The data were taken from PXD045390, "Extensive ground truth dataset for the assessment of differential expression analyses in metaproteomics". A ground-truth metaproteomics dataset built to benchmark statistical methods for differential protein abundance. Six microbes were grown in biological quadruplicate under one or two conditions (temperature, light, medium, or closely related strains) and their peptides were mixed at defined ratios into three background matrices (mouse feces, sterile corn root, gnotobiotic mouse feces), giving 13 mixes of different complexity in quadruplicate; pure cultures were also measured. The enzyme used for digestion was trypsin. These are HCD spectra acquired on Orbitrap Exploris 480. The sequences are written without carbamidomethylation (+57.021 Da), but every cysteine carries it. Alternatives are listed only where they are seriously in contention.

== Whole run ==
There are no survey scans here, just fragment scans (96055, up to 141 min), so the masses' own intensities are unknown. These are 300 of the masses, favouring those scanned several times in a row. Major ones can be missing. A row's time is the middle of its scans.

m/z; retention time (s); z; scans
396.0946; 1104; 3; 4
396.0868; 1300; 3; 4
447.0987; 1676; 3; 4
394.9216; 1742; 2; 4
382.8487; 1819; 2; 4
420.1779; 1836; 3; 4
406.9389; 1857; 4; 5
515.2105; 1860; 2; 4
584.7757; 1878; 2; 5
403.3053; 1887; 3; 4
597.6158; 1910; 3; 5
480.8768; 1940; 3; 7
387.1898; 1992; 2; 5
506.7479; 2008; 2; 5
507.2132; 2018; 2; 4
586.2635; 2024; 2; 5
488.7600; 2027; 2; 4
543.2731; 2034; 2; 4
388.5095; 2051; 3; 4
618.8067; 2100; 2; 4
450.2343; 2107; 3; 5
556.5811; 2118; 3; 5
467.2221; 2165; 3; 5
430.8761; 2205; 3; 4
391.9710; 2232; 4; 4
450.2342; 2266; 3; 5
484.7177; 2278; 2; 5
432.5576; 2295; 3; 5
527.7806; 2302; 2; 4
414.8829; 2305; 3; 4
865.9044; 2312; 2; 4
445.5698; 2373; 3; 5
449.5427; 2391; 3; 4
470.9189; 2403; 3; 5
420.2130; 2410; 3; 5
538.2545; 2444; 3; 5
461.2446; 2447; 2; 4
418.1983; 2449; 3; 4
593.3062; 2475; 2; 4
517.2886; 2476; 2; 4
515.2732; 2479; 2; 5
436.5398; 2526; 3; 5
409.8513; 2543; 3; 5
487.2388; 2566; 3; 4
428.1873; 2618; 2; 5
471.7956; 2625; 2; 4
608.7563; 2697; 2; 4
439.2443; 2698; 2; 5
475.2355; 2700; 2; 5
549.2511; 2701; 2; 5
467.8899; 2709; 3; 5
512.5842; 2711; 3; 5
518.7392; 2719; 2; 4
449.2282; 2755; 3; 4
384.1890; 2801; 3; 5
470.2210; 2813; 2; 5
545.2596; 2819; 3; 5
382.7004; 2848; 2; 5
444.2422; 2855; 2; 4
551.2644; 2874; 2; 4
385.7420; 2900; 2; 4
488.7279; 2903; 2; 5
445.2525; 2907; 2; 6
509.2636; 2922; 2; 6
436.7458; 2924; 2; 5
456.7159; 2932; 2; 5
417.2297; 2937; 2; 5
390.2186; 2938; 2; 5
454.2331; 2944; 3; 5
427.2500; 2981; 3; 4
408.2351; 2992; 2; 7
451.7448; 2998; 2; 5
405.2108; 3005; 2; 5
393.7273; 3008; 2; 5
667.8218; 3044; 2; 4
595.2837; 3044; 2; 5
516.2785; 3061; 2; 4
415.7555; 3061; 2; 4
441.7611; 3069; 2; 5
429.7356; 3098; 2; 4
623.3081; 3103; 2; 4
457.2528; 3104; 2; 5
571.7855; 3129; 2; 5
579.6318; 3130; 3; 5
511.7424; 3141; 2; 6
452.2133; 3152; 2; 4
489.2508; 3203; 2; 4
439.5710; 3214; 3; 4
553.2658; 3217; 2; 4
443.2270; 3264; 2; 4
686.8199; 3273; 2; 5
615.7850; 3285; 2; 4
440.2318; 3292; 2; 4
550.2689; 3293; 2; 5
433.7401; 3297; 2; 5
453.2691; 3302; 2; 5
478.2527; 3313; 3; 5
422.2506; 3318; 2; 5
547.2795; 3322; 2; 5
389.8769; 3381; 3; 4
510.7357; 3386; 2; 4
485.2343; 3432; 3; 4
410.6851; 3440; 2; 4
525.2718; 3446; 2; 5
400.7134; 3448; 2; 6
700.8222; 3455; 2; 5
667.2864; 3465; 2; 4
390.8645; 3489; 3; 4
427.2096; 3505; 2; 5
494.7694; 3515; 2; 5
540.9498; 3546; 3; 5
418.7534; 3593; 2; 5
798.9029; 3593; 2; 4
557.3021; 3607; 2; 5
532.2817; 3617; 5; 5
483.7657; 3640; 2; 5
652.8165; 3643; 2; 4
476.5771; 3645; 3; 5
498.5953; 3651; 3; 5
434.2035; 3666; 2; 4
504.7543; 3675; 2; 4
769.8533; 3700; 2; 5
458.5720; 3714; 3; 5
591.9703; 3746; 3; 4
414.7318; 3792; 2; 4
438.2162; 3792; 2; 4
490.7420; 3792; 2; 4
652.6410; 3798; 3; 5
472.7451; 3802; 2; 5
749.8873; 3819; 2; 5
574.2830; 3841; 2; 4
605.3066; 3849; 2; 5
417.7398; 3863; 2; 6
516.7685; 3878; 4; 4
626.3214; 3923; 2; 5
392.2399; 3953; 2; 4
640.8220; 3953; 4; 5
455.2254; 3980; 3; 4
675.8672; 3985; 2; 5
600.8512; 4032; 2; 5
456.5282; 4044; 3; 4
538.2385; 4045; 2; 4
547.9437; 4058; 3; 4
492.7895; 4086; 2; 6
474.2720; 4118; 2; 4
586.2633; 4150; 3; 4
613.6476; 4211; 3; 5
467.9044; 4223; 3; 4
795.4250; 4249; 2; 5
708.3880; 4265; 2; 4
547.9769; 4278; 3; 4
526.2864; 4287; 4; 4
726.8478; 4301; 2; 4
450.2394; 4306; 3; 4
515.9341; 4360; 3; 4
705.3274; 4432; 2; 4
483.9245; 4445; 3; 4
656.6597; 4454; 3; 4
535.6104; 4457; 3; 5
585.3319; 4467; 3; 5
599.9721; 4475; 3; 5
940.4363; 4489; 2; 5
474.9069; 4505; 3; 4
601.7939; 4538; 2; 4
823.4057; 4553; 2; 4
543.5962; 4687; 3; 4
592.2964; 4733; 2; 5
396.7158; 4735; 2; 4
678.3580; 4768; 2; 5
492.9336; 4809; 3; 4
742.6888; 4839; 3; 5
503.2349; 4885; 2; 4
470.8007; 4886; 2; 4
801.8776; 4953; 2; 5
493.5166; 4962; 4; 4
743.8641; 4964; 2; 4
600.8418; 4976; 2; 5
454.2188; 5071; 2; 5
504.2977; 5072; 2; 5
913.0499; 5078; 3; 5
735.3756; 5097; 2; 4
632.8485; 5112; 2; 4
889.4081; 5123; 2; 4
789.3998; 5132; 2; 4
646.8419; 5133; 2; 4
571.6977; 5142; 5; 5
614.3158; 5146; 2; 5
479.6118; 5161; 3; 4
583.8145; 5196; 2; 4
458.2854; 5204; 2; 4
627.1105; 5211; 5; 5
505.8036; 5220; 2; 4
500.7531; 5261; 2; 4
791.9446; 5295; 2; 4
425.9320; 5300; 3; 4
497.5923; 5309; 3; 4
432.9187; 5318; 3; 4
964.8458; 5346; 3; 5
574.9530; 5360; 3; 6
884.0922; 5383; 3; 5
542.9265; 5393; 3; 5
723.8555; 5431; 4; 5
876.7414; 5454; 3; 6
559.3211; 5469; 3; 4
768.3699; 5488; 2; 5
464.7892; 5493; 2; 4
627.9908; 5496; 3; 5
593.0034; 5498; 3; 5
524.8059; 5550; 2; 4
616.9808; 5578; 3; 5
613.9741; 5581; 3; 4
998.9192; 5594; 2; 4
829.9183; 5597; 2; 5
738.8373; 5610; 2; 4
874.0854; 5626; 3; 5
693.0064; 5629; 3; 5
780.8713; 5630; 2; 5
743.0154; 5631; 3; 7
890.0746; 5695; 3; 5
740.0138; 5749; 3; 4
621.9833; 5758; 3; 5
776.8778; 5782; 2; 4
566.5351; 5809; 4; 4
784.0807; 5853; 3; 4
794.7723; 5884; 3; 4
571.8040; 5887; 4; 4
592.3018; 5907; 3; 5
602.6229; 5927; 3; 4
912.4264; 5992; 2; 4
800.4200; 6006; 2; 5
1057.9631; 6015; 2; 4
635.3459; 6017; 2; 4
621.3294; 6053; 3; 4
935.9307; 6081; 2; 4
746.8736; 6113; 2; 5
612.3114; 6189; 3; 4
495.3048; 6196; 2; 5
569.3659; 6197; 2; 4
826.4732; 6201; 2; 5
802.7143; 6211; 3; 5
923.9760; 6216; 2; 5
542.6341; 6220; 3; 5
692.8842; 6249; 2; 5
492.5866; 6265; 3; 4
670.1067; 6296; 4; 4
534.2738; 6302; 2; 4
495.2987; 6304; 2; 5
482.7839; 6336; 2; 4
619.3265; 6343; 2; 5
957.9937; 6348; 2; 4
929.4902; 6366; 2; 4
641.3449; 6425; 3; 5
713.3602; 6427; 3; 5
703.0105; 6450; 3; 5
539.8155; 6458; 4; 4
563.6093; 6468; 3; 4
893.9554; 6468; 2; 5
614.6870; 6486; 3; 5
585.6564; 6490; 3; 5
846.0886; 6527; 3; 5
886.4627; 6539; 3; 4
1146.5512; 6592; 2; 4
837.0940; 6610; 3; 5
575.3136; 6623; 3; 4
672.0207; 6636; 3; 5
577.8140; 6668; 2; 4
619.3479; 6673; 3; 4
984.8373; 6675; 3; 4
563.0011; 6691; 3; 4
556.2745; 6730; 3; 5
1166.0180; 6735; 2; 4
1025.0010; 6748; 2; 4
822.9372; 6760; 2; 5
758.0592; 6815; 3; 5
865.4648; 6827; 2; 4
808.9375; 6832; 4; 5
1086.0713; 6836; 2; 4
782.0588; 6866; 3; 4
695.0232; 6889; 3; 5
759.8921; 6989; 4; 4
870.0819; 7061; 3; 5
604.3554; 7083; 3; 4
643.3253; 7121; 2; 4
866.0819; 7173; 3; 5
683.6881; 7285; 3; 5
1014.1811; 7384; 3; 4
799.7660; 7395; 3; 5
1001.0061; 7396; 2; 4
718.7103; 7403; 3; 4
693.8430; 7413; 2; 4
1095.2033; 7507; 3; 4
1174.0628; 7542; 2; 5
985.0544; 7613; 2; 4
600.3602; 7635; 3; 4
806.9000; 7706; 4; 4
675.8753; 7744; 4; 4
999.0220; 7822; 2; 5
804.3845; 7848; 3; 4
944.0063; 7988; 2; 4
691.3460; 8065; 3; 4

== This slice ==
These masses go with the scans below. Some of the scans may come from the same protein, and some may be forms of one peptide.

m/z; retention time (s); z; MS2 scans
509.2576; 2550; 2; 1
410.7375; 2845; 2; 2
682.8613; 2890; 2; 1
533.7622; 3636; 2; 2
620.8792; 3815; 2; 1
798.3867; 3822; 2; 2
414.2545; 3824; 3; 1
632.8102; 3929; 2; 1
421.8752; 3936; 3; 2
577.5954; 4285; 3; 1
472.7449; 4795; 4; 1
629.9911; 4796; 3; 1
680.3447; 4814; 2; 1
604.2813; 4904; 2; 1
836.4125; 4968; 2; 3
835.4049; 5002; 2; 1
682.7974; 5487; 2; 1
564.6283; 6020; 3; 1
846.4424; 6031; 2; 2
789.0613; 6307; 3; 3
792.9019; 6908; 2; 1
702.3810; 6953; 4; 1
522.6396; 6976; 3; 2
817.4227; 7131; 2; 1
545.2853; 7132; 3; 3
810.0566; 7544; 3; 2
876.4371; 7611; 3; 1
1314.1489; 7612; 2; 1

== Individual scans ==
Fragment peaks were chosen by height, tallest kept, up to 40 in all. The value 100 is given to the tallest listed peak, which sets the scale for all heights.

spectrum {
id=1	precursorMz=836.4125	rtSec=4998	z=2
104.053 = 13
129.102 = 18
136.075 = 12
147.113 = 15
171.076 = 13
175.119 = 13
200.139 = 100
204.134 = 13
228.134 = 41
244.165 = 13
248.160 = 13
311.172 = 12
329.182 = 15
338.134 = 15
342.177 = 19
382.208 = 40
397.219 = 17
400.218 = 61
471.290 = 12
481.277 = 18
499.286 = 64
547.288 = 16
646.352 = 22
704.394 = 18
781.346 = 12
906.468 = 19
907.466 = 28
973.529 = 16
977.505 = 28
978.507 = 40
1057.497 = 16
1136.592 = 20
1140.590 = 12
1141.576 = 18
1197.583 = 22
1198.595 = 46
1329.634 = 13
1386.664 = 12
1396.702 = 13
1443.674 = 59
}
Peptide call: NIGGMGYAAMSQQLTK at M+2
Estimated confidence: very high, 99%
Labelled peaks: 104.05 [immonium M], 129.10 [y1-18], 136.08 [immonium Y], 147.11 [y1], 200.14 [a2], 228.13 [b2], 248.16 [y2], 342.18 [b4], 471.29 [y4-18], 704.39 [y6], 906.47 [y8], 907.47 [y8 iso1], 977.51 [y9], 978.51 [y9 iso1], 1197.58 [y11], 1198.60 [y11 iso1]

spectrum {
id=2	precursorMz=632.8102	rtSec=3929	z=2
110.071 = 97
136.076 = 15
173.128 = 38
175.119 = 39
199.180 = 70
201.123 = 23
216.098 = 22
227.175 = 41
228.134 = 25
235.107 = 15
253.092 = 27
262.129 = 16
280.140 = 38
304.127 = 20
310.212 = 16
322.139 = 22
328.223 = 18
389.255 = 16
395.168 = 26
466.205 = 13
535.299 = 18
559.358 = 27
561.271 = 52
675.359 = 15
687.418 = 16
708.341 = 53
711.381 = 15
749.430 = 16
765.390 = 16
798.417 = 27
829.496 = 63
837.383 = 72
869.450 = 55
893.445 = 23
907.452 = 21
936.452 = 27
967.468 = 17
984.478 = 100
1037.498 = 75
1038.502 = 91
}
Peptide call: AAHDASFFLER at M+1
Estimated confidence: very high, 99%
Labelled peaks: 110.07 [immonium H], 175.12 [y1], 262.13 [b3-18], 280.14 [b3], 395.17 [b4], 466.21 [b5], 561.27 [y9^2], 711.38 [y5], 798.42 [y6], 869.45 [y7], 984.48 [y8]

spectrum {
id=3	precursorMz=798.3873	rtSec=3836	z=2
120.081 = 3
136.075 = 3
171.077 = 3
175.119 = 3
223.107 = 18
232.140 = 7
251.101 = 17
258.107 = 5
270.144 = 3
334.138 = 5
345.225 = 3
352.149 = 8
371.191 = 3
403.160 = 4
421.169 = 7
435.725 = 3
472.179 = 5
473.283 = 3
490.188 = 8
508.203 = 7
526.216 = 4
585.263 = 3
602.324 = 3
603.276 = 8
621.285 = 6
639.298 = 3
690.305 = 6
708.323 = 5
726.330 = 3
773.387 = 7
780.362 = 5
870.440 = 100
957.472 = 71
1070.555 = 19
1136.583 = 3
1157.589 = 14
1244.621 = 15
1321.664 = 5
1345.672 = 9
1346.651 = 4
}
Peptide call: SYTSSLSPGNEQLGR
Estimated confidence: very high, 99%
Labelled peaks: 136.08 [immonium Y], 175.12 [y1], 223.11 [a2], 232.14 [y2], 251.10 [b2], 258.11 [internal-EQ], 334.14 [b3-18], 345.23 [y3], 352.15 [b3], 371.19 [internal-EQL], 421.17 [b4-18], 435.73 [y8^2], 473.28 [y4], 508.20 [b5-18], 526.22 [b5], 602.32 [y5], 621.29 [b6-18], 639.30 [b6], 708.32 [b7-18], 726.33 [b7], 773.39 [y7], 870.44 [y8], 957.47 [y9], 1070.56 [y10], 1157.59 [y11], 1244.62 [y12], 1345.67 [y13]

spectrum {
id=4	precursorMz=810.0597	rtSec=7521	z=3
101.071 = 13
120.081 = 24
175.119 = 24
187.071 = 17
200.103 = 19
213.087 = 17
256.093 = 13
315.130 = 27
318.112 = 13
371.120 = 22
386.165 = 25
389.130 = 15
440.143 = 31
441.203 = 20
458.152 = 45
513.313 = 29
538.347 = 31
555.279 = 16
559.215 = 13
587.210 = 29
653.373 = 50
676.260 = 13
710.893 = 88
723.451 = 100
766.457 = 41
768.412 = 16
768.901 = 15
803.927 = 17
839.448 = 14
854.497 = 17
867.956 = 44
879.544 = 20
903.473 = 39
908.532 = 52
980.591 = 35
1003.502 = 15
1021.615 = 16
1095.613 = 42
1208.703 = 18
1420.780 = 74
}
Peptide call: EGSDSFAGAADPDLDTLIDHLLR
Estimated confidence: very high, 99%
Labelled peaks: 120.08 [immonium F], 175.12 [y1], 187.07 [b2], 200.10 [internal-AGA], 213.09 [internal-DP], 256.09 [b3-18], 315.13 [internal-GAAD], 371.12 [b4-18], 389.13 [b4], 458.15 [b5-18], 538.35 [y4], 653.37 [y5], 676.26 [b7-18], 710.89 [y12^2], 766.46 [y6], 768.41 [y13^2], 803.93 [y14^2], 839.45 [y15^2], 867.96 [y16^2], 879.54 [y7], 903.47 [y17^2], 980.59 [y8], 1095.61 [y9], 1208.70 [y10], 1420.78 [y12]

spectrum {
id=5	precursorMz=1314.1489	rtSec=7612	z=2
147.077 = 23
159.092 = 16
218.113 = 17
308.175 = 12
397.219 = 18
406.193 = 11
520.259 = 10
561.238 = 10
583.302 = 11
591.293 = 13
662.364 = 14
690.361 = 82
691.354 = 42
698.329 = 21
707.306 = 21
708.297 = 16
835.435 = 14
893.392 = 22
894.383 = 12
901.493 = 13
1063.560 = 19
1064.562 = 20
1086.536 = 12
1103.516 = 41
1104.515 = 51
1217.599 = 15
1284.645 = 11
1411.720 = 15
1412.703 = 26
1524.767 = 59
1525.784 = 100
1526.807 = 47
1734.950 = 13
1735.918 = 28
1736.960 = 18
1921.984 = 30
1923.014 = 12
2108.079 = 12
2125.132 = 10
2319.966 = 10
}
Peptide call: IGHPDAVPLYGYQLPLWWDTSAQ
Estimated confidence: very high, 99%
Labelled peaks: 147.08 [y1], 159.09 [immonium W], 218.11 [y2], 308.18 [b3], 406.19 [y4], 520.26 [b5], 591.29 [b6], 662.36 [a7], 690.36 [b7], 707.31 [y6], 893.39 [y7], 1063.56 [b10], 1064.56 [b10 iso1], 1103.52 [y9], 1104.52 [y9 iso1], 1411.72 [b13], 1524.77 [b14], 1734.95 [b16], 2108.08 [y18]

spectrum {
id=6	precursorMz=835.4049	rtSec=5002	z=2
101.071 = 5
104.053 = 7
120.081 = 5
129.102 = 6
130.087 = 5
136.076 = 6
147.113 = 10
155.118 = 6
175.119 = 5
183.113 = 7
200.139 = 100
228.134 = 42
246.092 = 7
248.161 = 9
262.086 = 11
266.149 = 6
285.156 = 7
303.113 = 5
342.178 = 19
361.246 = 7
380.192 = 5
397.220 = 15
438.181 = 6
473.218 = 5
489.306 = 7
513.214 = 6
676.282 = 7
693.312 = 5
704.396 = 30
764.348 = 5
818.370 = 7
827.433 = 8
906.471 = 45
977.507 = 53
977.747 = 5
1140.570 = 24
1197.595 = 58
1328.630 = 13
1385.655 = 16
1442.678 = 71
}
Peptide call: NIGGMGYAAMSQQLTK
Estimated confidence: very high, 99%
Labelled peaks: 101.07 [immonium Q], 104.05 [immonium M], 129.10 [y1-18], 130.09 [y1-17], 136.08 [immonium Y], 147.11 [y1], 200.14 [a2], 228.13 [b2], 246.09 [internal-GGM], 248.16 [y2], 285.16 [b3], 303.11 [internal-GGMG], 342.18 [b4], 361.25 [y3], 473.22 [b5], 489.31 [y4], 513.21 [b6-17], 676.28 [b7-17], 693.31 [b7], 704.40 [y6], 764.35 [b8], 906.47 [y8], 977.51 [y9], 1140.57 [y10], 1197.60 [y11], 1328.63 [y12], 1385.66 [y13], 1442.68 [y14]

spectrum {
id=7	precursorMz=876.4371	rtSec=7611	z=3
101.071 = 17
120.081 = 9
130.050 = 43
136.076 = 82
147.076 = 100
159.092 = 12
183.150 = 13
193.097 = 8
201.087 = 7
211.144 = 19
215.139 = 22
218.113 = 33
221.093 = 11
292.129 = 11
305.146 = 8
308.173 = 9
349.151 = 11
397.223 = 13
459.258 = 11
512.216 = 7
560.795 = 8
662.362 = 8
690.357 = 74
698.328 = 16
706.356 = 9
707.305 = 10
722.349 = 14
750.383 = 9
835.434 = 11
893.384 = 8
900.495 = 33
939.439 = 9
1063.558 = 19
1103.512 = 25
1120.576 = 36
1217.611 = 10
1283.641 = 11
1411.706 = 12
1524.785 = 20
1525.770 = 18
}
The same neutral mass as scan 5, at another charge and at about the same time. Recurring here: scan 5's b10, b13, b14, y1, y2, y6, y7 and y9.
Peptide call: IGHPDAVPLYGYQLPLWWDTSAQ
Estimated confidence: very high, 99%
Labelled peaks: 101.07 [immonium Q], 130.05 [y1-17], 136.08 [immonium Y], 147.08 [y1], 159.09 [immonium W], 183.15 [internal-PL-28], 193.10 [internal-YG-28], 201.09 [y2-17], 211.14 [internal-PL], 218.11 [y2], 221.09 [internal-YG], 292.13 [internal-YQ], 305.15 [y3], 308.17 [b3], 349.15 [internal-GYQ], 397.22 [internal-PLW], 512.22 [internal-YGYQ], 560.80 [b11^2], 662.36 [a7], 690.36 [b7], 698.33 [internal-PLWWD], 706.36 [b13^2], 707.31 [y6], 722.35 [internal-PLYGYQ], 893.38 [y7], 900.50 [b9], 1063.56 [b10], 1103.51 [y9], 1120.58 [b11], 1283.64 [b12], 1411.71 [b13], 1524.79 [b14]

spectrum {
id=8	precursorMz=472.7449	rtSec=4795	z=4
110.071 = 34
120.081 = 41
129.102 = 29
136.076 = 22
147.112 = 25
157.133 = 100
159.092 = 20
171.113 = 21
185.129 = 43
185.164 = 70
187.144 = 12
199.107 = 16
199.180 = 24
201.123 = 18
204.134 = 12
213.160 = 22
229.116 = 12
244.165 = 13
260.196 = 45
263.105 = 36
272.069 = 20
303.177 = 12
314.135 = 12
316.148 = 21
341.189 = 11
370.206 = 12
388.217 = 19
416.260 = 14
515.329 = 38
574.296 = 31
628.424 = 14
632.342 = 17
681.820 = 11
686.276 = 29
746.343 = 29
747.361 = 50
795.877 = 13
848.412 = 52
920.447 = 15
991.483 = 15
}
Peptide call: ALLVESFHATYDSLHGK
Estimated confidence: very high, 99%
Labelled peaks: 110.07 [immonium H], 120.08 [immonium F], 129.10 [y1-18], 136.08 [immonium Y], 147.11 [y1], 157.13 [a2], 185.13 [b2], 204.13 [y2], 316.15 [internal-VES], 341.19 [y3], 681.82 [y12^2], 746.34 [y13^2], 795.88 [y14^2], 920.45 [y8], 991.48 [y9]

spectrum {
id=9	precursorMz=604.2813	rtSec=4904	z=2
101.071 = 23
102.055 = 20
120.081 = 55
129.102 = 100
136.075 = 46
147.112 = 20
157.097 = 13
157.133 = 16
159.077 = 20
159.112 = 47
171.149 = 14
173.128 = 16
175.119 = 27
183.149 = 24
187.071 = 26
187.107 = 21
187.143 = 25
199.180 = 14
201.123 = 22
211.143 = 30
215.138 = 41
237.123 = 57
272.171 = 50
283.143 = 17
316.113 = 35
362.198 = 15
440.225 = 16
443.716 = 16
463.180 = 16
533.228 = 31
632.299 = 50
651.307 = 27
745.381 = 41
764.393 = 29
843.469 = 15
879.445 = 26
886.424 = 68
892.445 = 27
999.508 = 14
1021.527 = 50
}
Peptide call: DAEFLVADDGR
Estimated confidence: very high, 99%
Labelled peaks: 102.06 [immonium E], 120.08 [immonium F], 159.08 [a2], 175.12 [y1], 187.07 [b2], 316.11 [b3], 463.18 [b4], 533.23 [y5], 632.30 [y6], 745.38 [y7], 892.45 [y8]

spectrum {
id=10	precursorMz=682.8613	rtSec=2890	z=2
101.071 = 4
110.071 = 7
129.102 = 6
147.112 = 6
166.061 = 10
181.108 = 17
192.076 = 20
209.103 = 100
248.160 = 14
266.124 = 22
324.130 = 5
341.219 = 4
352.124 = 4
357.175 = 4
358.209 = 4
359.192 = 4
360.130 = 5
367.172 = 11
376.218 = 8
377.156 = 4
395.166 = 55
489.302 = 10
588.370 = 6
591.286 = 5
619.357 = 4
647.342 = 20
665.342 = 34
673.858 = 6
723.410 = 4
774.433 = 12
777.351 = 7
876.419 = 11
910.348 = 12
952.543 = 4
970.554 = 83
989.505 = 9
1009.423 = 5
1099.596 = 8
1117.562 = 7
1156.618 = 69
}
Peptide call: AHGEPVGEVLQTK
Estimated confidence: very high, 99%
Labelled peaks: 101.07 [immonium Q], 110.07 [immonium H], 129.10 [y1-18], 147.11 [y1], 181.11 [a2], 209.10 [b2], 248.16 [y2], 266.12 [b3], 324.13 [internal-HGE], 341.22 [internal-VLQ], 358.21 [y3-18], 359.19 [y3-17], 367.17 [a4], 376.22 [y3], 377.16 [b4-18], 395.17 [b4], 489.30 [y4], 588.37 [y5], 591.29 [b6], 647.34 [y12^2], 673.86 [precursor-18^2], 774.43 [y7], 777.35 [b8], 876.42 [b9], 952.54 [y9-18], 970.55 [y9], 989.51 [b10], 1099.60 [y10], 1117.56 [b11], 1156.62 [y11]

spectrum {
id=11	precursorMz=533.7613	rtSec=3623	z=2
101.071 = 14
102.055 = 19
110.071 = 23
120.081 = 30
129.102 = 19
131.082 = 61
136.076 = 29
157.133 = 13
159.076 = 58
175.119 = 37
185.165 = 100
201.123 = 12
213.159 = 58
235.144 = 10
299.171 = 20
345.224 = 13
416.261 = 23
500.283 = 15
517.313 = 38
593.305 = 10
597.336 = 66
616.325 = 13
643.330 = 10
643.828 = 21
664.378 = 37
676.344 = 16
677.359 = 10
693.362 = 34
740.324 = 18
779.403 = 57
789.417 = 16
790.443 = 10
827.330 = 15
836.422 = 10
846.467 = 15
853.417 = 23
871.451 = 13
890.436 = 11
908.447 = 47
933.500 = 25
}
Peptide call: SAEDFTAAVR
Estimated confidence: very high, 99%
Labelled peaks: 102.06 [immonium E], 120.08 [immonium F], 131.08 [a2], 159.08 [b2], 175.12 [y1], 345.22 [y3], 416.26 [y4], 500.28 [y5-17], 517.31 [y5], 664.38 [y6], 779.40 [y7], 890.44 [y8-18], 908.45 [y8]

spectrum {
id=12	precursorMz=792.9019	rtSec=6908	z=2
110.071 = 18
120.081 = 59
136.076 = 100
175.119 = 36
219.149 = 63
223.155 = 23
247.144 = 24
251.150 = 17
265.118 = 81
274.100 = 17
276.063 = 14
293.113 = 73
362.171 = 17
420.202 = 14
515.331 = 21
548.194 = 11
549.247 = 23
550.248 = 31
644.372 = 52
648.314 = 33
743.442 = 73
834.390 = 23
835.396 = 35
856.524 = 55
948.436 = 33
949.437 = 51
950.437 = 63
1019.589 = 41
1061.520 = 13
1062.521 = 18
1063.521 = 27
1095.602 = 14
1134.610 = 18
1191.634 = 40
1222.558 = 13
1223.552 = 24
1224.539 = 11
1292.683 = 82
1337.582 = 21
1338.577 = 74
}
Peptide call: YETGDYLVENLLR
Estimated confidence: very high, 99%
Labelled peaks: 136.08 [immonium Y], 175.12 [y1], 265.12 [a2], 293.11 [b2], 515.33 [y4], 548.19 [b5-18], 644.37 [y5], 743.44 [y6], 856.52 [y7], 1019.59 [y8], 1134.61 [y9], 1191.63 [y10], 1292.68 [y11]
Probably co-isolated: VFDCLNWVENMR [z=2] - 247.14 [b2], 362.17 [b3], 420.20 [y3], 549.25 [y4], 648.31 [y5], 834.39 [y6], 948.44 [y7], 1061.52 [y8]

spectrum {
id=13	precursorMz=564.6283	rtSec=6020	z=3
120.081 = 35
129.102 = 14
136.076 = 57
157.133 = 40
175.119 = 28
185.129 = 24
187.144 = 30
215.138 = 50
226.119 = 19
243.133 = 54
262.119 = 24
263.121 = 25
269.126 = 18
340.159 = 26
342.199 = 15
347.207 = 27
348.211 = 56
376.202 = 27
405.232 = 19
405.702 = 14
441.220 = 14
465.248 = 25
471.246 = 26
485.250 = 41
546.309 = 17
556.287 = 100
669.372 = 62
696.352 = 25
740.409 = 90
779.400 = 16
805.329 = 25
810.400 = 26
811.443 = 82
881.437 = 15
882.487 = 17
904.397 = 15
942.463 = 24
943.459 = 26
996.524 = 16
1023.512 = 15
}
Peptide call: LEVEPQNAAAIAFYR
Estimated confidence: very high, 99%
Labelled peaks: 120.08 [immonium F], 136.08 [immonium Y], 157.13 [internal-AI-28], 175.12 [y1], 185.13 [internal-AI], 215.14 [a2], 226.12 [internal-PQ], 243.13 [b2], 340.16 [internal-PQN], 342.20 [b3], 471.25 [b4], 485.25 [y3], 556.29 [y4], 669.37 [y5], 696.35 [b6], 740.41 [y6], 810.40 [b7], 811.44 [y7], 881.44 [b8], 882.49 [y8], 996.52 [y9], 1023.51 [b10]

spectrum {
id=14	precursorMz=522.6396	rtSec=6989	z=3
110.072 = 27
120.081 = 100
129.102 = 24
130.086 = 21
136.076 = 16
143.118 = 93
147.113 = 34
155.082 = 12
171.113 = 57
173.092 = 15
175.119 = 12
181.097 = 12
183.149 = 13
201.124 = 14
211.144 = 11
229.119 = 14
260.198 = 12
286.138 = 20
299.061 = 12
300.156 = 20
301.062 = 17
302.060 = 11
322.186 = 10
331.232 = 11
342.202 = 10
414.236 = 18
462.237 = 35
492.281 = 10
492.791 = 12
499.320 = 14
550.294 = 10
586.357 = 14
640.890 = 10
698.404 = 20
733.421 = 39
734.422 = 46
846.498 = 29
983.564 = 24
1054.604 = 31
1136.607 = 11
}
Peptide call: VADLIAHLFSPAALK
Estimated confidence: very high, 99%
Labelled peaks: 110.07 [immonium H], 120.08 [immonium F], 129.10 [y1-18], 130.09 [y1-17], 143.12 [a2], 147.11 [y1], 171.11 [b2], 201.12 [internal-DL-28], 229.12 [internal-DL], 260.20 [y2], 286.14 [b3], 300.16 [internal-ADL], 322.19 [internal-IAH], 331.23 [y3], 342.20 [internal-DLI], 492.28 [y9^2], 499.32 [y5], 586.36 [y6], 640.89 [y12^2], 698.40 [y13^2], 733.42 [y7], 846.50 [y8], 983.56 [y9], 1054.60 [y10]

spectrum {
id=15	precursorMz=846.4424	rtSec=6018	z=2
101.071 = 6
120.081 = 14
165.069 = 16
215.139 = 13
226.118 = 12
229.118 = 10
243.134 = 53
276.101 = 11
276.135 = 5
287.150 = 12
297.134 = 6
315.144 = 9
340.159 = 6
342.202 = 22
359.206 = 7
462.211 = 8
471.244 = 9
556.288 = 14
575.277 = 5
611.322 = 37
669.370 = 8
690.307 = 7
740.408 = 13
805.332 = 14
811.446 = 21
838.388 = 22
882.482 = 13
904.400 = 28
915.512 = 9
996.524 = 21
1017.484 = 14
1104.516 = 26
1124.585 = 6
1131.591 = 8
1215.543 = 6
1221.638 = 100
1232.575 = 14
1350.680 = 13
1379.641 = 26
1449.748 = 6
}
The same neutral mass as scan 13, at another charge and at about the same time. Recurring here: scan 13's b3, b4, y4, y5, y6, y7, y8 and y9.
Peptide call: LEVEPQNAAAIAFYR
Estimated confidence: very high, 99%
Labelled peaks: 101.07 [immonium Q], 120.08 [immonium F], 215.14 [a2], 226.12 [internal-PQ], 229.12 [internal-EV], 243.13 [b2], 340.16 [internal-PQN], 342.20 [b3], 471.24 [b4], 556.29 [y4], 611.32 [y11^2], 669.37 [y5], 740.41 [y6], 811.45 [y7], 882.48 [y8], 996.52 [y9], 1124.59 [y10], 1221.64 [y11], 1350.68 [y12], 1449.75 [y13]
Probably co-isolated: QWFQSIVDDTDSPR [z=2] - 315.14 [b2], 359.21 [y3], 462.21 [b3], 575.28 [y5], 690.31 [y6], 805.33 [y7], 904.40 [y8], 1017.48 [y9], 1104.52 [y10], 1232.58 [y11], 1379.64 [y12]

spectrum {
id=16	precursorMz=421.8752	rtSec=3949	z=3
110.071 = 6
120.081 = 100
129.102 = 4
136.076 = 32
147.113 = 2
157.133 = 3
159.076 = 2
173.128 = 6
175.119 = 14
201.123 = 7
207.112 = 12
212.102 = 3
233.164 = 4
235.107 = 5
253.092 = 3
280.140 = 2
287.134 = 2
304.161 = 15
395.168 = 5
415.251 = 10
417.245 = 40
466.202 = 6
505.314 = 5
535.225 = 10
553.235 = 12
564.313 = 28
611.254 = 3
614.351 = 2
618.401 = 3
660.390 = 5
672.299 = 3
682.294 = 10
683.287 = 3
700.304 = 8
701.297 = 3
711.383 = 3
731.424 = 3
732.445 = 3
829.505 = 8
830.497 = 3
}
Peptide call: AAHDASFFLER
Estimated confidence: very high, 99%
Labelled peaks: 110.07 [immonium H], 120.08 [immonium F], 159.08 [internal-AS], 175.12 [y1], 207.11 [internal-SF-28], 235.11 [internal-SF], 253.09 [internal-HD], 280.14 [b3], 287.13 [y2-17], 304.16 [y2], 395.17 [b4], 417.25 [y3], 466.20 [b5], 535.23 [b6-18], 553.24 [b6], 564.31 [y4], 682.29 [b7-18], 700.30 [b7], 711.38 [y5]

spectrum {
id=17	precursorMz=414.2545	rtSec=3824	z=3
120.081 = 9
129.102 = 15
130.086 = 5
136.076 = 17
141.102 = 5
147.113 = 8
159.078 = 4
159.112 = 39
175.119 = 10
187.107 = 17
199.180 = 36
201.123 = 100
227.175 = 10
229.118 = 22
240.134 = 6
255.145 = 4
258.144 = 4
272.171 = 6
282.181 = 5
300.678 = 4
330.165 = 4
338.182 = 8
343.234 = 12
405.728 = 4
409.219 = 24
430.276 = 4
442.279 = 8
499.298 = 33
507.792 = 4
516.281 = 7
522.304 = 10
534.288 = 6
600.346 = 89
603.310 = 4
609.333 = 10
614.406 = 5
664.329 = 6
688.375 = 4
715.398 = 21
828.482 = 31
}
Peptide call: LLSVIDEKPVK
Estimated confidence: very high, 99%
Labelled peaks: 129.10 [y1-18], 130.09 [y1-17], 147.11 [y1], 199.18 [a2], 227.18 [b2], 343.23 [y3], 507.79 [y9^2], 715.40 [y6], 828.48 [y7]
Probably co-isolated: EKYIPSLAYR [z=3] - 175.12 [y1], 258.14 [b2], 338.18 [y2], 409.22 [y3], 522.30 [y4], 534.29 [b4], 609.33 [y5]

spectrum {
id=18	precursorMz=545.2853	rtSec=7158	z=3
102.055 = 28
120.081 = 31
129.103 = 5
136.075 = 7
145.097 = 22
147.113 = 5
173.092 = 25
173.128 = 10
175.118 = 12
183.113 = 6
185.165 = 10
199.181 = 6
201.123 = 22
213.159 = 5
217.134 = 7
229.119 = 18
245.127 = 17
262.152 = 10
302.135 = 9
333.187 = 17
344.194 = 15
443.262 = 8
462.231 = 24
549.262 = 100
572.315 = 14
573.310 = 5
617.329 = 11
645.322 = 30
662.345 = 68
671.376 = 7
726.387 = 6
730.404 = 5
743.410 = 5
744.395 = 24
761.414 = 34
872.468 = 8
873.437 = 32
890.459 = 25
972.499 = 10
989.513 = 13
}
Peptide call: TAEPFVVEVLSEASR
Estimated confidence: very high, 99%
Labelled peaks: 102.06 [immonium E], 120.08 [immonium F], 145.10 [a2], 173.09 [b2], 173.13 [internal-LS-28], 175.12 [y1], 183.11 [internal-LS-18], 185.17 [internal-VL-28], 201.12 [internal-LS], 213.16 [internal-VL], 229.12 [internal-VE], 245.13 [y2-17], 262.15 [y2], 302.14 [b3], 333.19 [y3], 344.19 [internal-PFV], 443.26 [internal-PFVV], 462.23 [y4], 549.26 [y5], 617.33 [a6], 645.32 [b6], 662.35 [y6], 671.38 [internal-PFVVEV], 726.39 [b7-18], 743.41 [y7-18], 744.40 [b7], 761.41 [y7], 873.44 [b8], 890.46 [y8], 972.50 [b9], 989.51 [y9]

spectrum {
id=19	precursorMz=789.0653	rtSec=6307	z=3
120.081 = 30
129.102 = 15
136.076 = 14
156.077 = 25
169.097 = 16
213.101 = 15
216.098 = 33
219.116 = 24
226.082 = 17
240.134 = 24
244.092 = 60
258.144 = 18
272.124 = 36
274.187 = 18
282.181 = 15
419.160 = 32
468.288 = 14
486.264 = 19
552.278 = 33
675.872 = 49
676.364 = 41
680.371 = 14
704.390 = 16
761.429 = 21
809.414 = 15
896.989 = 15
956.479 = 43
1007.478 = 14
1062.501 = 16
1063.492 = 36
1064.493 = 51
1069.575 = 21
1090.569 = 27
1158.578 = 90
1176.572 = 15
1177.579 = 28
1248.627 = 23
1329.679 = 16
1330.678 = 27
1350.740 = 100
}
Peptide call: NENSGAGQSGIPALIFEKPLEGH
Estimated confidence: high, 90%
Labelled peaks: 120.08 [immonium F], 156.08 [y1], 169.10 [internal-PA], 213.10 [y2], 216.10 [a2], 226.08 [b2-18], 240.13 [internal-EK-18], 244.09 [b2], 258.14 [internal-EK], 282.18 [internal-IPA], 552.28 [y5], 675.87 [y12^2], 680.37 [y6], 809.41 [y7], 896.99 [y17^2], 956.48 [y8], 1069.58 [y9], 1350.74 [y12]

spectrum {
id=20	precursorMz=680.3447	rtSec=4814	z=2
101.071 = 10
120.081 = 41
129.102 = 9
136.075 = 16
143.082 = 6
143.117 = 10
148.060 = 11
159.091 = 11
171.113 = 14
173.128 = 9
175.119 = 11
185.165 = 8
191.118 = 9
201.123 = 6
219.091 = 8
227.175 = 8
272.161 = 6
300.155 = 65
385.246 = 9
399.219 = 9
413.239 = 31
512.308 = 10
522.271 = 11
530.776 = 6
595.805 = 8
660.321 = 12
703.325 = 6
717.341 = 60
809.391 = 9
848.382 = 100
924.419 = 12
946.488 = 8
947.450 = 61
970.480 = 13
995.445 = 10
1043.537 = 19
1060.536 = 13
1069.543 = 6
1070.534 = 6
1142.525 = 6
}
Peptide call: ADLLVMGGFGHSR
Estimated confidence: very high, 98%
Labelled peaks: 120.08 [immonium F], 175.12 [y1], 227.18 [internal-LL], 272.16 [a3], 300.16 [b3], 385.25 [a4], 413.24 [b4], 512.31 [b5], 530.78 [y10^2], 660.32 [y6], 717.34 [y7], 848.38 [y8], 947.45 [y9], 1060.54 [y10]

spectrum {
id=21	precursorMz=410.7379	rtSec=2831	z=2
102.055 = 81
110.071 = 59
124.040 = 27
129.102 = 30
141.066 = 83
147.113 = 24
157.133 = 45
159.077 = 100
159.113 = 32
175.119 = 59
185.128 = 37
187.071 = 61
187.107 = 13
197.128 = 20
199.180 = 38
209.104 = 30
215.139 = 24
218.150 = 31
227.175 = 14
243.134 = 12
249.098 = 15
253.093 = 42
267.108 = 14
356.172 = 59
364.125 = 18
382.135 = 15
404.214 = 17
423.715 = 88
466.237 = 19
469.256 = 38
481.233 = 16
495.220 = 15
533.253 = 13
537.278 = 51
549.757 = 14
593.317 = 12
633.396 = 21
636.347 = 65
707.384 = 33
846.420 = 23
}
Peptide call: LAVAYQR
Estimated confidence: high, 90%
Labelled peaks: 157.13 [a2], 175.12 [y1], 185.13 [b2], 466.24 [y3], 537.28 [y4], 636.35 [y5], 707.38 [y6]
Probably co-isolated: AHFLPEEGEAK [z=3] - 147.11 [y1], 209.10 [b2], 218.15 [y2], 356.17 [b3], 404.21 [y4], 469.26 [b4], 533.25 [y5]

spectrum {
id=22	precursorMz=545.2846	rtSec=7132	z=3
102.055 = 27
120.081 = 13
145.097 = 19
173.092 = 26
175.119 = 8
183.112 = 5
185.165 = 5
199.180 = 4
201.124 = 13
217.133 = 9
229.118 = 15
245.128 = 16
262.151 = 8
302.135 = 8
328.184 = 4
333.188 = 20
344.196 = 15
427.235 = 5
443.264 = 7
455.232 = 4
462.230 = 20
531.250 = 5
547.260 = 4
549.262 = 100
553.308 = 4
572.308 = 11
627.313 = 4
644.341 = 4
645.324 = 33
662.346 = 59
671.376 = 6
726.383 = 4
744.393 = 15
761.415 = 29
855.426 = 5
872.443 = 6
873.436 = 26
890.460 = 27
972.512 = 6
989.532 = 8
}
The same precursor as scan 18 and at about the same time. The peaks in common include that scan's y2, y3, y4, y5, y6, y7, y8 and y9.
Peptide call: TAEPFVVEVLSEASR
Estimated confidence: very high, 99%
Labelled peaks: 102.06 [immonium E], 120.08 [immonium F], 145.10 [a2], 173.09 [b2], 175.12 [y1], 183.11 [internal-LS-18], 201.12 [internal-LS], 229.12 [internal-VE], 245.13 [y2-17], 262.15 [y2], 302.14 [b3], 328.18 [internal-VVE], 333.19 [y3], 344.20 [internal-PFV], 443.26 [internal-PFVV], 462.23 [y4], 531.25 [y5-18], 549.26 [y5], 572.31 [internal-PFVVE], 627.31 [b6-18], 644.34 [y6-18], 645.32 [b6], 662.35 [y6], 671.38 [internal-PFVVEV], 726.38 [b7-18], 744.39 [b7], 761.42 [y7], 855.43 [b8-18], 872.44 [y8-18], 873.44 [b8], 890.46 [y8], 972.51 [b9], 989.53 [y9]

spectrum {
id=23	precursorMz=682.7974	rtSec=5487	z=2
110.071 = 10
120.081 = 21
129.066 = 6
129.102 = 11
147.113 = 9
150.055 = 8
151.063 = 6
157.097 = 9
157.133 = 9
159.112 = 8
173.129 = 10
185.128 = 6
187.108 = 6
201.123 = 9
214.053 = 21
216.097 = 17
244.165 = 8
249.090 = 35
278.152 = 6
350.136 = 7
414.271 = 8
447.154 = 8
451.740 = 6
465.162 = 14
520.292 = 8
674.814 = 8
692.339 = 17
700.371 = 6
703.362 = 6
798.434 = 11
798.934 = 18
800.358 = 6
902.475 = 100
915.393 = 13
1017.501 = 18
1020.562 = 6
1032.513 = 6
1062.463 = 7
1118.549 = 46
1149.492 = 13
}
Peptide call: TNSFDYDMIMK
Estimated confidence: moderate, 70%
Lower-ranked matches: TNSFDFDM(+15.99)IMK - very low, 30%
Labelled peaks (best match): 120.08 [immonium F], 129.10 [y1-18], 147.11 [y1], 216.10 [b2], 278.15 [y2], 800.36 [y6], 915.39 [y7], 1062.46 [y8], 1149.49 [y9]

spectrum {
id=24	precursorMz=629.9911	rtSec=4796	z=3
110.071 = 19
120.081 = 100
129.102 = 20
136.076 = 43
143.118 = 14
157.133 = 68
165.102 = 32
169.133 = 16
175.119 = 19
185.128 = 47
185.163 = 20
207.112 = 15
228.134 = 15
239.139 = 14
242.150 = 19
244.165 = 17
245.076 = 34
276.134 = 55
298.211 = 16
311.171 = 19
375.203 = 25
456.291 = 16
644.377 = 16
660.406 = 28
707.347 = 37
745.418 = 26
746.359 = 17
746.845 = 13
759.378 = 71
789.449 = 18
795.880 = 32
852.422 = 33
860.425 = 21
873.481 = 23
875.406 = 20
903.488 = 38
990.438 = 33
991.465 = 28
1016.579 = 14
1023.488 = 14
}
Peptide call: FQVVPVNIDSGDDEKPK at M+1
Estimated confidence: high, 90%
Labelled peaks: 120.08 [immonium F], 129.10 [y1-18], 242.15 [y4-18^2], 244.17 [y2], 276.13 [b2], 311.17 [internal-PVN], 375.20 [b3], 707.35 [y13^2], 875.41 [y8], 990.44 [y9]

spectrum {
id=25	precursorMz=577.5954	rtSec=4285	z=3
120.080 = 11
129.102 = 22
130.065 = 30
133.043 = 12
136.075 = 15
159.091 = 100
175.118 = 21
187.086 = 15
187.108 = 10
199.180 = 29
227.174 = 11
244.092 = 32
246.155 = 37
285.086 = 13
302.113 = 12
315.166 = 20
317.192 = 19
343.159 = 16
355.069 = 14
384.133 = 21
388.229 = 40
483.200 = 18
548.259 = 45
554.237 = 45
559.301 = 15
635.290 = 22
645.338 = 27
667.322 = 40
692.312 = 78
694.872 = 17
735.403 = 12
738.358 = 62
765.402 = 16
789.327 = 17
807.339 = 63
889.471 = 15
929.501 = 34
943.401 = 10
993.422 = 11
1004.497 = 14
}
Peptide call: MDHVAIAWDGSCAAAR
Estimated confidence: very high, 99%
Labelled peaks: 133.04 [immonium C(cam)], 159.09 [immonium W], 175.12 [y1], 246.16 [y2], 302.11 [internal-WD], 317.19 [y3], 384.13 [b3], 388.23 [y4], 483.20 [b4], 548.26 [y5], 554.24 [b5], 635.29 [y6], 667.32 [b6], 692.31 [y7], 738.36 [b7], 789.33 [y8-18], 807.34 [y8], 993.42 [y9]

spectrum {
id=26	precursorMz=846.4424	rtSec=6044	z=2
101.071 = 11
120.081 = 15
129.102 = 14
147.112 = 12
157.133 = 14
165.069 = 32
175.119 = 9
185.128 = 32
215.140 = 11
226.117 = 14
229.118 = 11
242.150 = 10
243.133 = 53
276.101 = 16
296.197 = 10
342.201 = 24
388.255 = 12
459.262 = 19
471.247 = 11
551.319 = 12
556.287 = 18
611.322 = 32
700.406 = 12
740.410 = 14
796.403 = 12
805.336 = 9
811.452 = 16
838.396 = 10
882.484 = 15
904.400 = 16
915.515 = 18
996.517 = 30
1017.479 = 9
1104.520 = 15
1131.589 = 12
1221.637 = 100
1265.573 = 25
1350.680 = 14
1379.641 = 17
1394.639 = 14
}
Same precursor as scan 15 and at about the same time. Shared peaks include scan 15's y4, y6, y7, y8, y9, y11, y11^2 and y12.
Peptide call: LEVEPQNAAAIAFYR
Estimated confidence: very high, 99%
Labelled peaks: 101.07 [immonium Q], 120.08 [immonium F], 157.13 [internal-AI-28], 175.12 [y1], 185.13 [internal-AI], 215.14 [a2], 226.12 [internal-PQ], 229.12 [internal-EV], 243.13 [b2], 342.20 [b3], 471.25 [b4], 556.29 [y4], 611.32 [y11^2], 740.41 [y6], 811.45 [y7], 882.48 [y8], 996.52 [y9], 1221.64 [y11], 1350.68 [y12]
Probably co-isolated: QWFQSIVDDTDSPR [z=2] - 805.34 [y7], 904.40 [y8], 1017.48 [y9], 1104.52 [y10], 1379.64 [y12]

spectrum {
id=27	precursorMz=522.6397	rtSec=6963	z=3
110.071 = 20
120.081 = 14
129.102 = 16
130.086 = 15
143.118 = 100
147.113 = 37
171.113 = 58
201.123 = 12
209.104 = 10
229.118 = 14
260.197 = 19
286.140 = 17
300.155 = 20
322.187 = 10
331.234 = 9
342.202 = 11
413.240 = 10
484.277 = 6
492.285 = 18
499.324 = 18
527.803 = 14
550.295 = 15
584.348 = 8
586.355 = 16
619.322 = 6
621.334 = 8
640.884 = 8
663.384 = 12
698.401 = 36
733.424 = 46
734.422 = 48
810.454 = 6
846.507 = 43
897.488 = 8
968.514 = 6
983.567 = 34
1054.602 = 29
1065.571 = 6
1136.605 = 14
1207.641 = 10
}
Same precursor as scan 14 and at about the same time. Shared peaks include scan 14's y6, y7, y8, y9, y9^2, y10, y12^2 and y13^2.
Peptide call: VADLIAHLFSPAALK
Estimated confidence: very high, 99%
Labelled peaks: 110.07 [immonium H], 120.08 [immonium F], 129.10 [y1-18], 130.09 [y1-17], 143.12 [a2], 147.11 [y1], 171.11 [b2], 201.12 [internal-DL-28], 209.10 [internal-AH], 229.12 [internal-DL], 260.20 [y2], 286.14 [b3], 300.16 [internal-ADL], 322.19 [internal-IAH], 331.23 [y3], 342.20 [internal-DLI], 413.24 [internal-ADLI], 492.29 [y9^2], 499.32 [y5], 527.80 [y10^2], 584.35 [y11^2], 586.36 [y6], 640.88 [y12^2], 698.40 [y13^2], 733.42 [y7], 846.51 [y8], 983.57 [y9], 1054.60 [y10]

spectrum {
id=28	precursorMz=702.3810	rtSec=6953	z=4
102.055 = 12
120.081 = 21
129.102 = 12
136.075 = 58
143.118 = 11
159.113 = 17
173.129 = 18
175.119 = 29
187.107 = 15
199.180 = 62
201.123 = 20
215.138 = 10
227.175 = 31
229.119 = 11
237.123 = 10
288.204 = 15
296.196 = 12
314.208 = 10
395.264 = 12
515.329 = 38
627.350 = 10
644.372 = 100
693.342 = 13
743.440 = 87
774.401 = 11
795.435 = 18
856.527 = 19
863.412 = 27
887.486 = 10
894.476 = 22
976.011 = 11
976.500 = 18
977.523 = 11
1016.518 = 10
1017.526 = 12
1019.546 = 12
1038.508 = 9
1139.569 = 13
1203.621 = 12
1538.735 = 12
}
Compared with scan 12, the neutral mass is about 1221.71 Da heavier. Shared peaks include that scan's y1, y4, y5, y6 and y7.
Peptide call: LLSVIDEKPVKYETGDYLVENLLR
Estimated confidence: high, 90%
Labelled peaks: 102.06 [immonium E], 136.08 [immonium Y], 159.11 [internal-SV-28], 173.13 [internal-LS-28], 175.12 [y1], 187.11 [internal-SV], 199.18 [a2], 201.12 [internal-LS], 227.18 [b2], 229.12 [internal-ID], 288.20 [y2], 296.20 [b3-18], 314.21 [b3], 395.26 [b4-18], 515.33 [y4], 627.35 [y5-17], 644.37 [y5], 743.44 [y6], 856.53 [y7], 894.48 [b16^2], 976.01 [b17^2], 1203.62 [b21^2]

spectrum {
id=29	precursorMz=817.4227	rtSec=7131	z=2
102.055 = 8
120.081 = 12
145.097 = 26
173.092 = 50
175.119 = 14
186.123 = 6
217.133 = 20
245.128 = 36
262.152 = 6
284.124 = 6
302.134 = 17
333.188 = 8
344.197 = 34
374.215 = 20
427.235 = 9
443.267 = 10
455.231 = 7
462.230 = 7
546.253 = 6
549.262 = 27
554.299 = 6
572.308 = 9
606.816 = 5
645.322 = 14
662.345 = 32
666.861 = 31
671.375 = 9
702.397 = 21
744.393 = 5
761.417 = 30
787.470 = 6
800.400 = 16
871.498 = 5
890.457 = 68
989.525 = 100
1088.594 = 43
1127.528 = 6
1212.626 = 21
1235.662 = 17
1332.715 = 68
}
Same neutral mass as scan 22, at another charge and at about the same time. Recurring here: that scan's y2, y3, y4, y5, y6, y7, y8 and y9.
Peptide call: TAEPFVVEVLSEASR
Estimated confidence: very high, 99%
Labelled peaks: 102.06 [immonium E], 120.08 [immonium F], 145.10 [a2], 173.09 [b2], 175.12 [y1], 217.13 [internal-PF-28], 245.13 [internal-PF], 262.15 [y2], 284.12 [b3-18], 302.13 [b3], 333.19 [y3], 344.20 [internal-PFV], 443.27 [internal-PFVV], 462.23 [y4], 546.25 [b5], 549.26 [y5], 572.31 [internal-PFVVE], 645.32 [b6], 662.35 [y6], 666.86 [y12^2], 671.38 [internal-PFVVEV], 744.39 [b7], 761.42 [y7], 890.46 [y8], 989.53 [y9], 1088.59 [y10], 1235.66 [y11], 1332.72 [y12]

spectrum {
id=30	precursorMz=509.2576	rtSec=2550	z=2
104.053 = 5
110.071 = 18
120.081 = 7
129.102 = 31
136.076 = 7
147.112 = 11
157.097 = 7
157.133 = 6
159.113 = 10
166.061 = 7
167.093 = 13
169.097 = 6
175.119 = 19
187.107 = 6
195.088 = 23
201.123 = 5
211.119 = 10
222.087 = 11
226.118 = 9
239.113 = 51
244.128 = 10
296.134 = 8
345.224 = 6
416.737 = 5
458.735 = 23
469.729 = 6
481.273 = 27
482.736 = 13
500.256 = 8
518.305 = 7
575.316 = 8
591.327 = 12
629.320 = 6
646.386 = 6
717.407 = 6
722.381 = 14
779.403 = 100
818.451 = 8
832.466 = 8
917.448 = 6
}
Peptide call: THGFTEIGR
Estimated confidence: very high, 99%
Labelled peaks: 110.07 [immonium H], 120.08 [immonium F], 167.09 [internal-HG-28], 175.12 [y1], 195.09 [internal-HG], 211.12 [a2], 239.11 [b2], 296.13 [b3], 345.22 [y3], 458.74 [y8^2], 500.26 [precursor-18^2], 575.32 [y5], 722.38 [y6], 779.40 [y7]

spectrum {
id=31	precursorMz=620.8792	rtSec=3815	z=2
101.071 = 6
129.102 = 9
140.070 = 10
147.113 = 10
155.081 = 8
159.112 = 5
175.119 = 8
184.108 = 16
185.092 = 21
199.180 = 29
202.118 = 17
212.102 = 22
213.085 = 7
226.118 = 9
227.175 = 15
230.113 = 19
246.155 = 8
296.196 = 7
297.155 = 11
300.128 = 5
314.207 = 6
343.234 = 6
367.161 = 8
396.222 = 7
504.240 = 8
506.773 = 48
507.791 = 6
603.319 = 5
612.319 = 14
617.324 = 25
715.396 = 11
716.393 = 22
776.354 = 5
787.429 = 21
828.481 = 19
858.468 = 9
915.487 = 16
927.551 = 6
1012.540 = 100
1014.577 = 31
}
Same neutral mass as scan 17, at another charge and at about the same time. Shared peaks include that scan's b2, y1, y3, y6, y7 and y9^2.
Peptide call: LLSVIDEKPVK
Estimated confidence: very high, 99%
Labelled peaks: 129.10 [y1-18], 147.11 [y1], 199.18 [a2], 227.18 [b2], 296.20 [b3-18], 314.21 [b3], 343.23 [y3], 507.79 [y9^2], 715.40 [y6], 828.48 [y7], 927.55 [y8], 1014.58 [y9]
Probably co-isolated: QTPGAAVLEEAR [z=2] - 175.12 [y1], 230.11 [b2], 246.16 [y2], 504.24 [y4], 617.32 [y5], 716.39 [y6], 787.43 [y7], 858.47 [y8], 915.49 [y9], 1012.54 [y10]

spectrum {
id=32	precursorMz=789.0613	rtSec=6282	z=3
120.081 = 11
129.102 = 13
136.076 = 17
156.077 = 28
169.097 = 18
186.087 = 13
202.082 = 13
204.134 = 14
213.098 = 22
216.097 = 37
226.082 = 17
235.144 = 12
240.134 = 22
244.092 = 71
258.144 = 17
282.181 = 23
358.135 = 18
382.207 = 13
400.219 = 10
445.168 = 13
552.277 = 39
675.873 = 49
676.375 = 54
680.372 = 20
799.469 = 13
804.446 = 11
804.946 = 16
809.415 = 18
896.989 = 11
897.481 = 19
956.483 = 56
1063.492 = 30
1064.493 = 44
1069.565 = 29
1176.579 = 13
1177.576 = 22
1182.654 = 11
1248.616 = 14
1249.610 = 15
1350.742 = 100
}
Same precursor as scan 19 and at about the same time. The peaks in common include that scan's y5, y6, y7, y8, y9, y12, y12^2 and y17^2.
Peptide call: NENSGAGQSGIPALIFEKPLEGH
Estimated confidence: very high, 99%
Labelled peaks: 120.08 [immonium F], 156.08 [y1], 169.10 [internal-PA], 186.09 [internal-GQ], 202.08 [internal-NS], 213.10 [y2], 216.10 [a2], 226.08 [b2-18], 240.13 [internal-EK-18], 244.09 [b2], 258.14 [internal-EK], 282.18 [internal-IPA], 358.14 [b3], 445.17 [b4], 552.28 [y5], 675.87 [y12^2], 676.38 [y12^2 iso1], 680.37 [y6], 804.45 [y15^2], 804.95 [y15^2 iso1], 809.42 [y7], 896.99 [y17^2], 956.48 [y8], 1069.57 [y9], 1182.65 [y10], 1350.74 [y12]

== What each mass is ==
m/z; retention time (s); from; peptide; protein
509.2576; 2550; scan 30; THGFTEIGR; Acetyltransferase (Q1MHI8)
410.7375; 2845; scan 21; LAVAYQR; Conserved hypothetical exported protein (Q1MGP0)
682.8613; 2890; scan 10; AHGEPVGEVLQTK; UspA domain-containing protein (Q1M8K5)
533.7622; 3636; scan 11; SAEDFTAAVR; Conserved hypothetical exported protein (Q1MGP0)
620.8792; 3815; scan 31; LLSVIDEKPVK; UspA domain-containing protein (Q1M8K5)
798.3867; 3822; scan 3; SYTSSLSPGNEQLGR; Conserved hypothetical exported protein (Q1MGP0)
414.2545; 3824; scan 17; LLSVIDEKPVK; UspA domain-containing protein (Q1M8K5)
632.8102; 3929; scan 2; AAHDASFFLER at M+1; UspA domain-containing protein (Q1M8K5)
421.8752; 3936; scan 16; AAHDASFFLER; UspA domain-containing protein (Q1M8K5)
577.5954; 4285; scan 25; MDHVAIAWDGSCAAAR; UspA domain-containing protein (Q1M8K5)
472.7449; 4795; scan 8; ALLVESFHATYDSLHGK; Acetyltransferase (Q1MHI8)
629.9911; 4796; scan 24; FQVVPVNIDSGDDEKPK at M+1; -
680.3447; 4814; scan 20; ADLLVMGGFGHSR; UspA domain-containing protein (Q1M8K5)
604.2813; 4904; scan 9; DAEFLVADDGR; Acetyltransferase (Q1MHI8)
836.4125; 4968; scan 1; NIGGMGYAAMSQQLTK at M+2; Acetyltransferase (Q1MHI8)
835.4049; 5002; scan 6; NIGGMGYAAMSQQLTK; Acetyltransferase (Q1MHI8)
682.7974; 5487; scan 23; TNSFDYDMIMK (uncertain); Conserved hypothetical exported protein (Q1MGP0), if the peptide is right
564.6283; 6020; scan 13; LEVEPQNAAAIAFYR; Acetyltransferase (Q1MHI8)
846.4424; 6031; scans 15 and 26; LEVEPQNAAAIAFYR; Acetyltransferase (Q1MHI8)
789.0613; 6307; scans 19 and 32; NENSGAGQSGIPALIFEKPLEGH; Acetyltransferase (Q1MHI8)
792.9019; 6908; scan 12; YETGDYLVENLLR; UspA domain-containing protein (Q1M8K5)
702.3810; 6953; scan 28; LLSVIDEKPVKYETGDYLVENLLR; UspA domain-containing protein (Q1M8K5)
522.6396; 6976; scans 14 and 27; VADLIAHLFSPAALK; Acetyltransferase (Q1MHI8)
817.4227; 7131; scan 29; TAEPFVVEVLSEASR; UspA domain-containing protein (Q1M8K5)
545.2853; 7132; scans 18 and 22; TAEPFVVEVLSEASR; UspA domain-containing protein (Q1M8K5)
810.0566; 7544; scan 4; EGSDSFAGAADPDLDTLIDHLLR; Conserved hypothetical exported protein (Q1MGP0)
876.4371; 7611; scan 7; IGHPDAVPLYGYQLPLWWDTSAQ; Conserved hypothetical exported protein (Q1MGP0)
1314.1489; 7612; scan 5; IGHPDAVPLYGYQLPLWWDTSAQ; Conserved hypothetical exported protein (Q1MGP0)

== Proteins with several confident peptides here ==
- Scans 1, 6, 8, 9, 13, 14, 15, 19, 26, 27, 30 and 32: 7 peptides of Acetyltransferase (RL2083, Q1MHI8, Rhizobium johnstonii). These scans cover residues 17-33, 36-50, 57-83 and 121-167 of its 167 residues.
- Scans 2, 10, 12, 16, 17, 18, 20, 22, 25, 28, 29 and 31: 8 peptides of UspA domain-containing protein (pRL90031, Q1M8K5, Rhizobium johnstonii). These scans cover residues 148-162, 202-228, 234-257, 269-281 and 287-299 of its 324 residues.
- Scans 3, 4, 5, 7, 11 and 21: 5 peptides of Conserved hypothetical exported protein (RL2389, Q1MGP0, Rhizobium johnstonii). These scans cover residues 452-458, 492-506, 515-537, 540-549 and 578-600 of its 600 residues. Scan 23 may belong here too.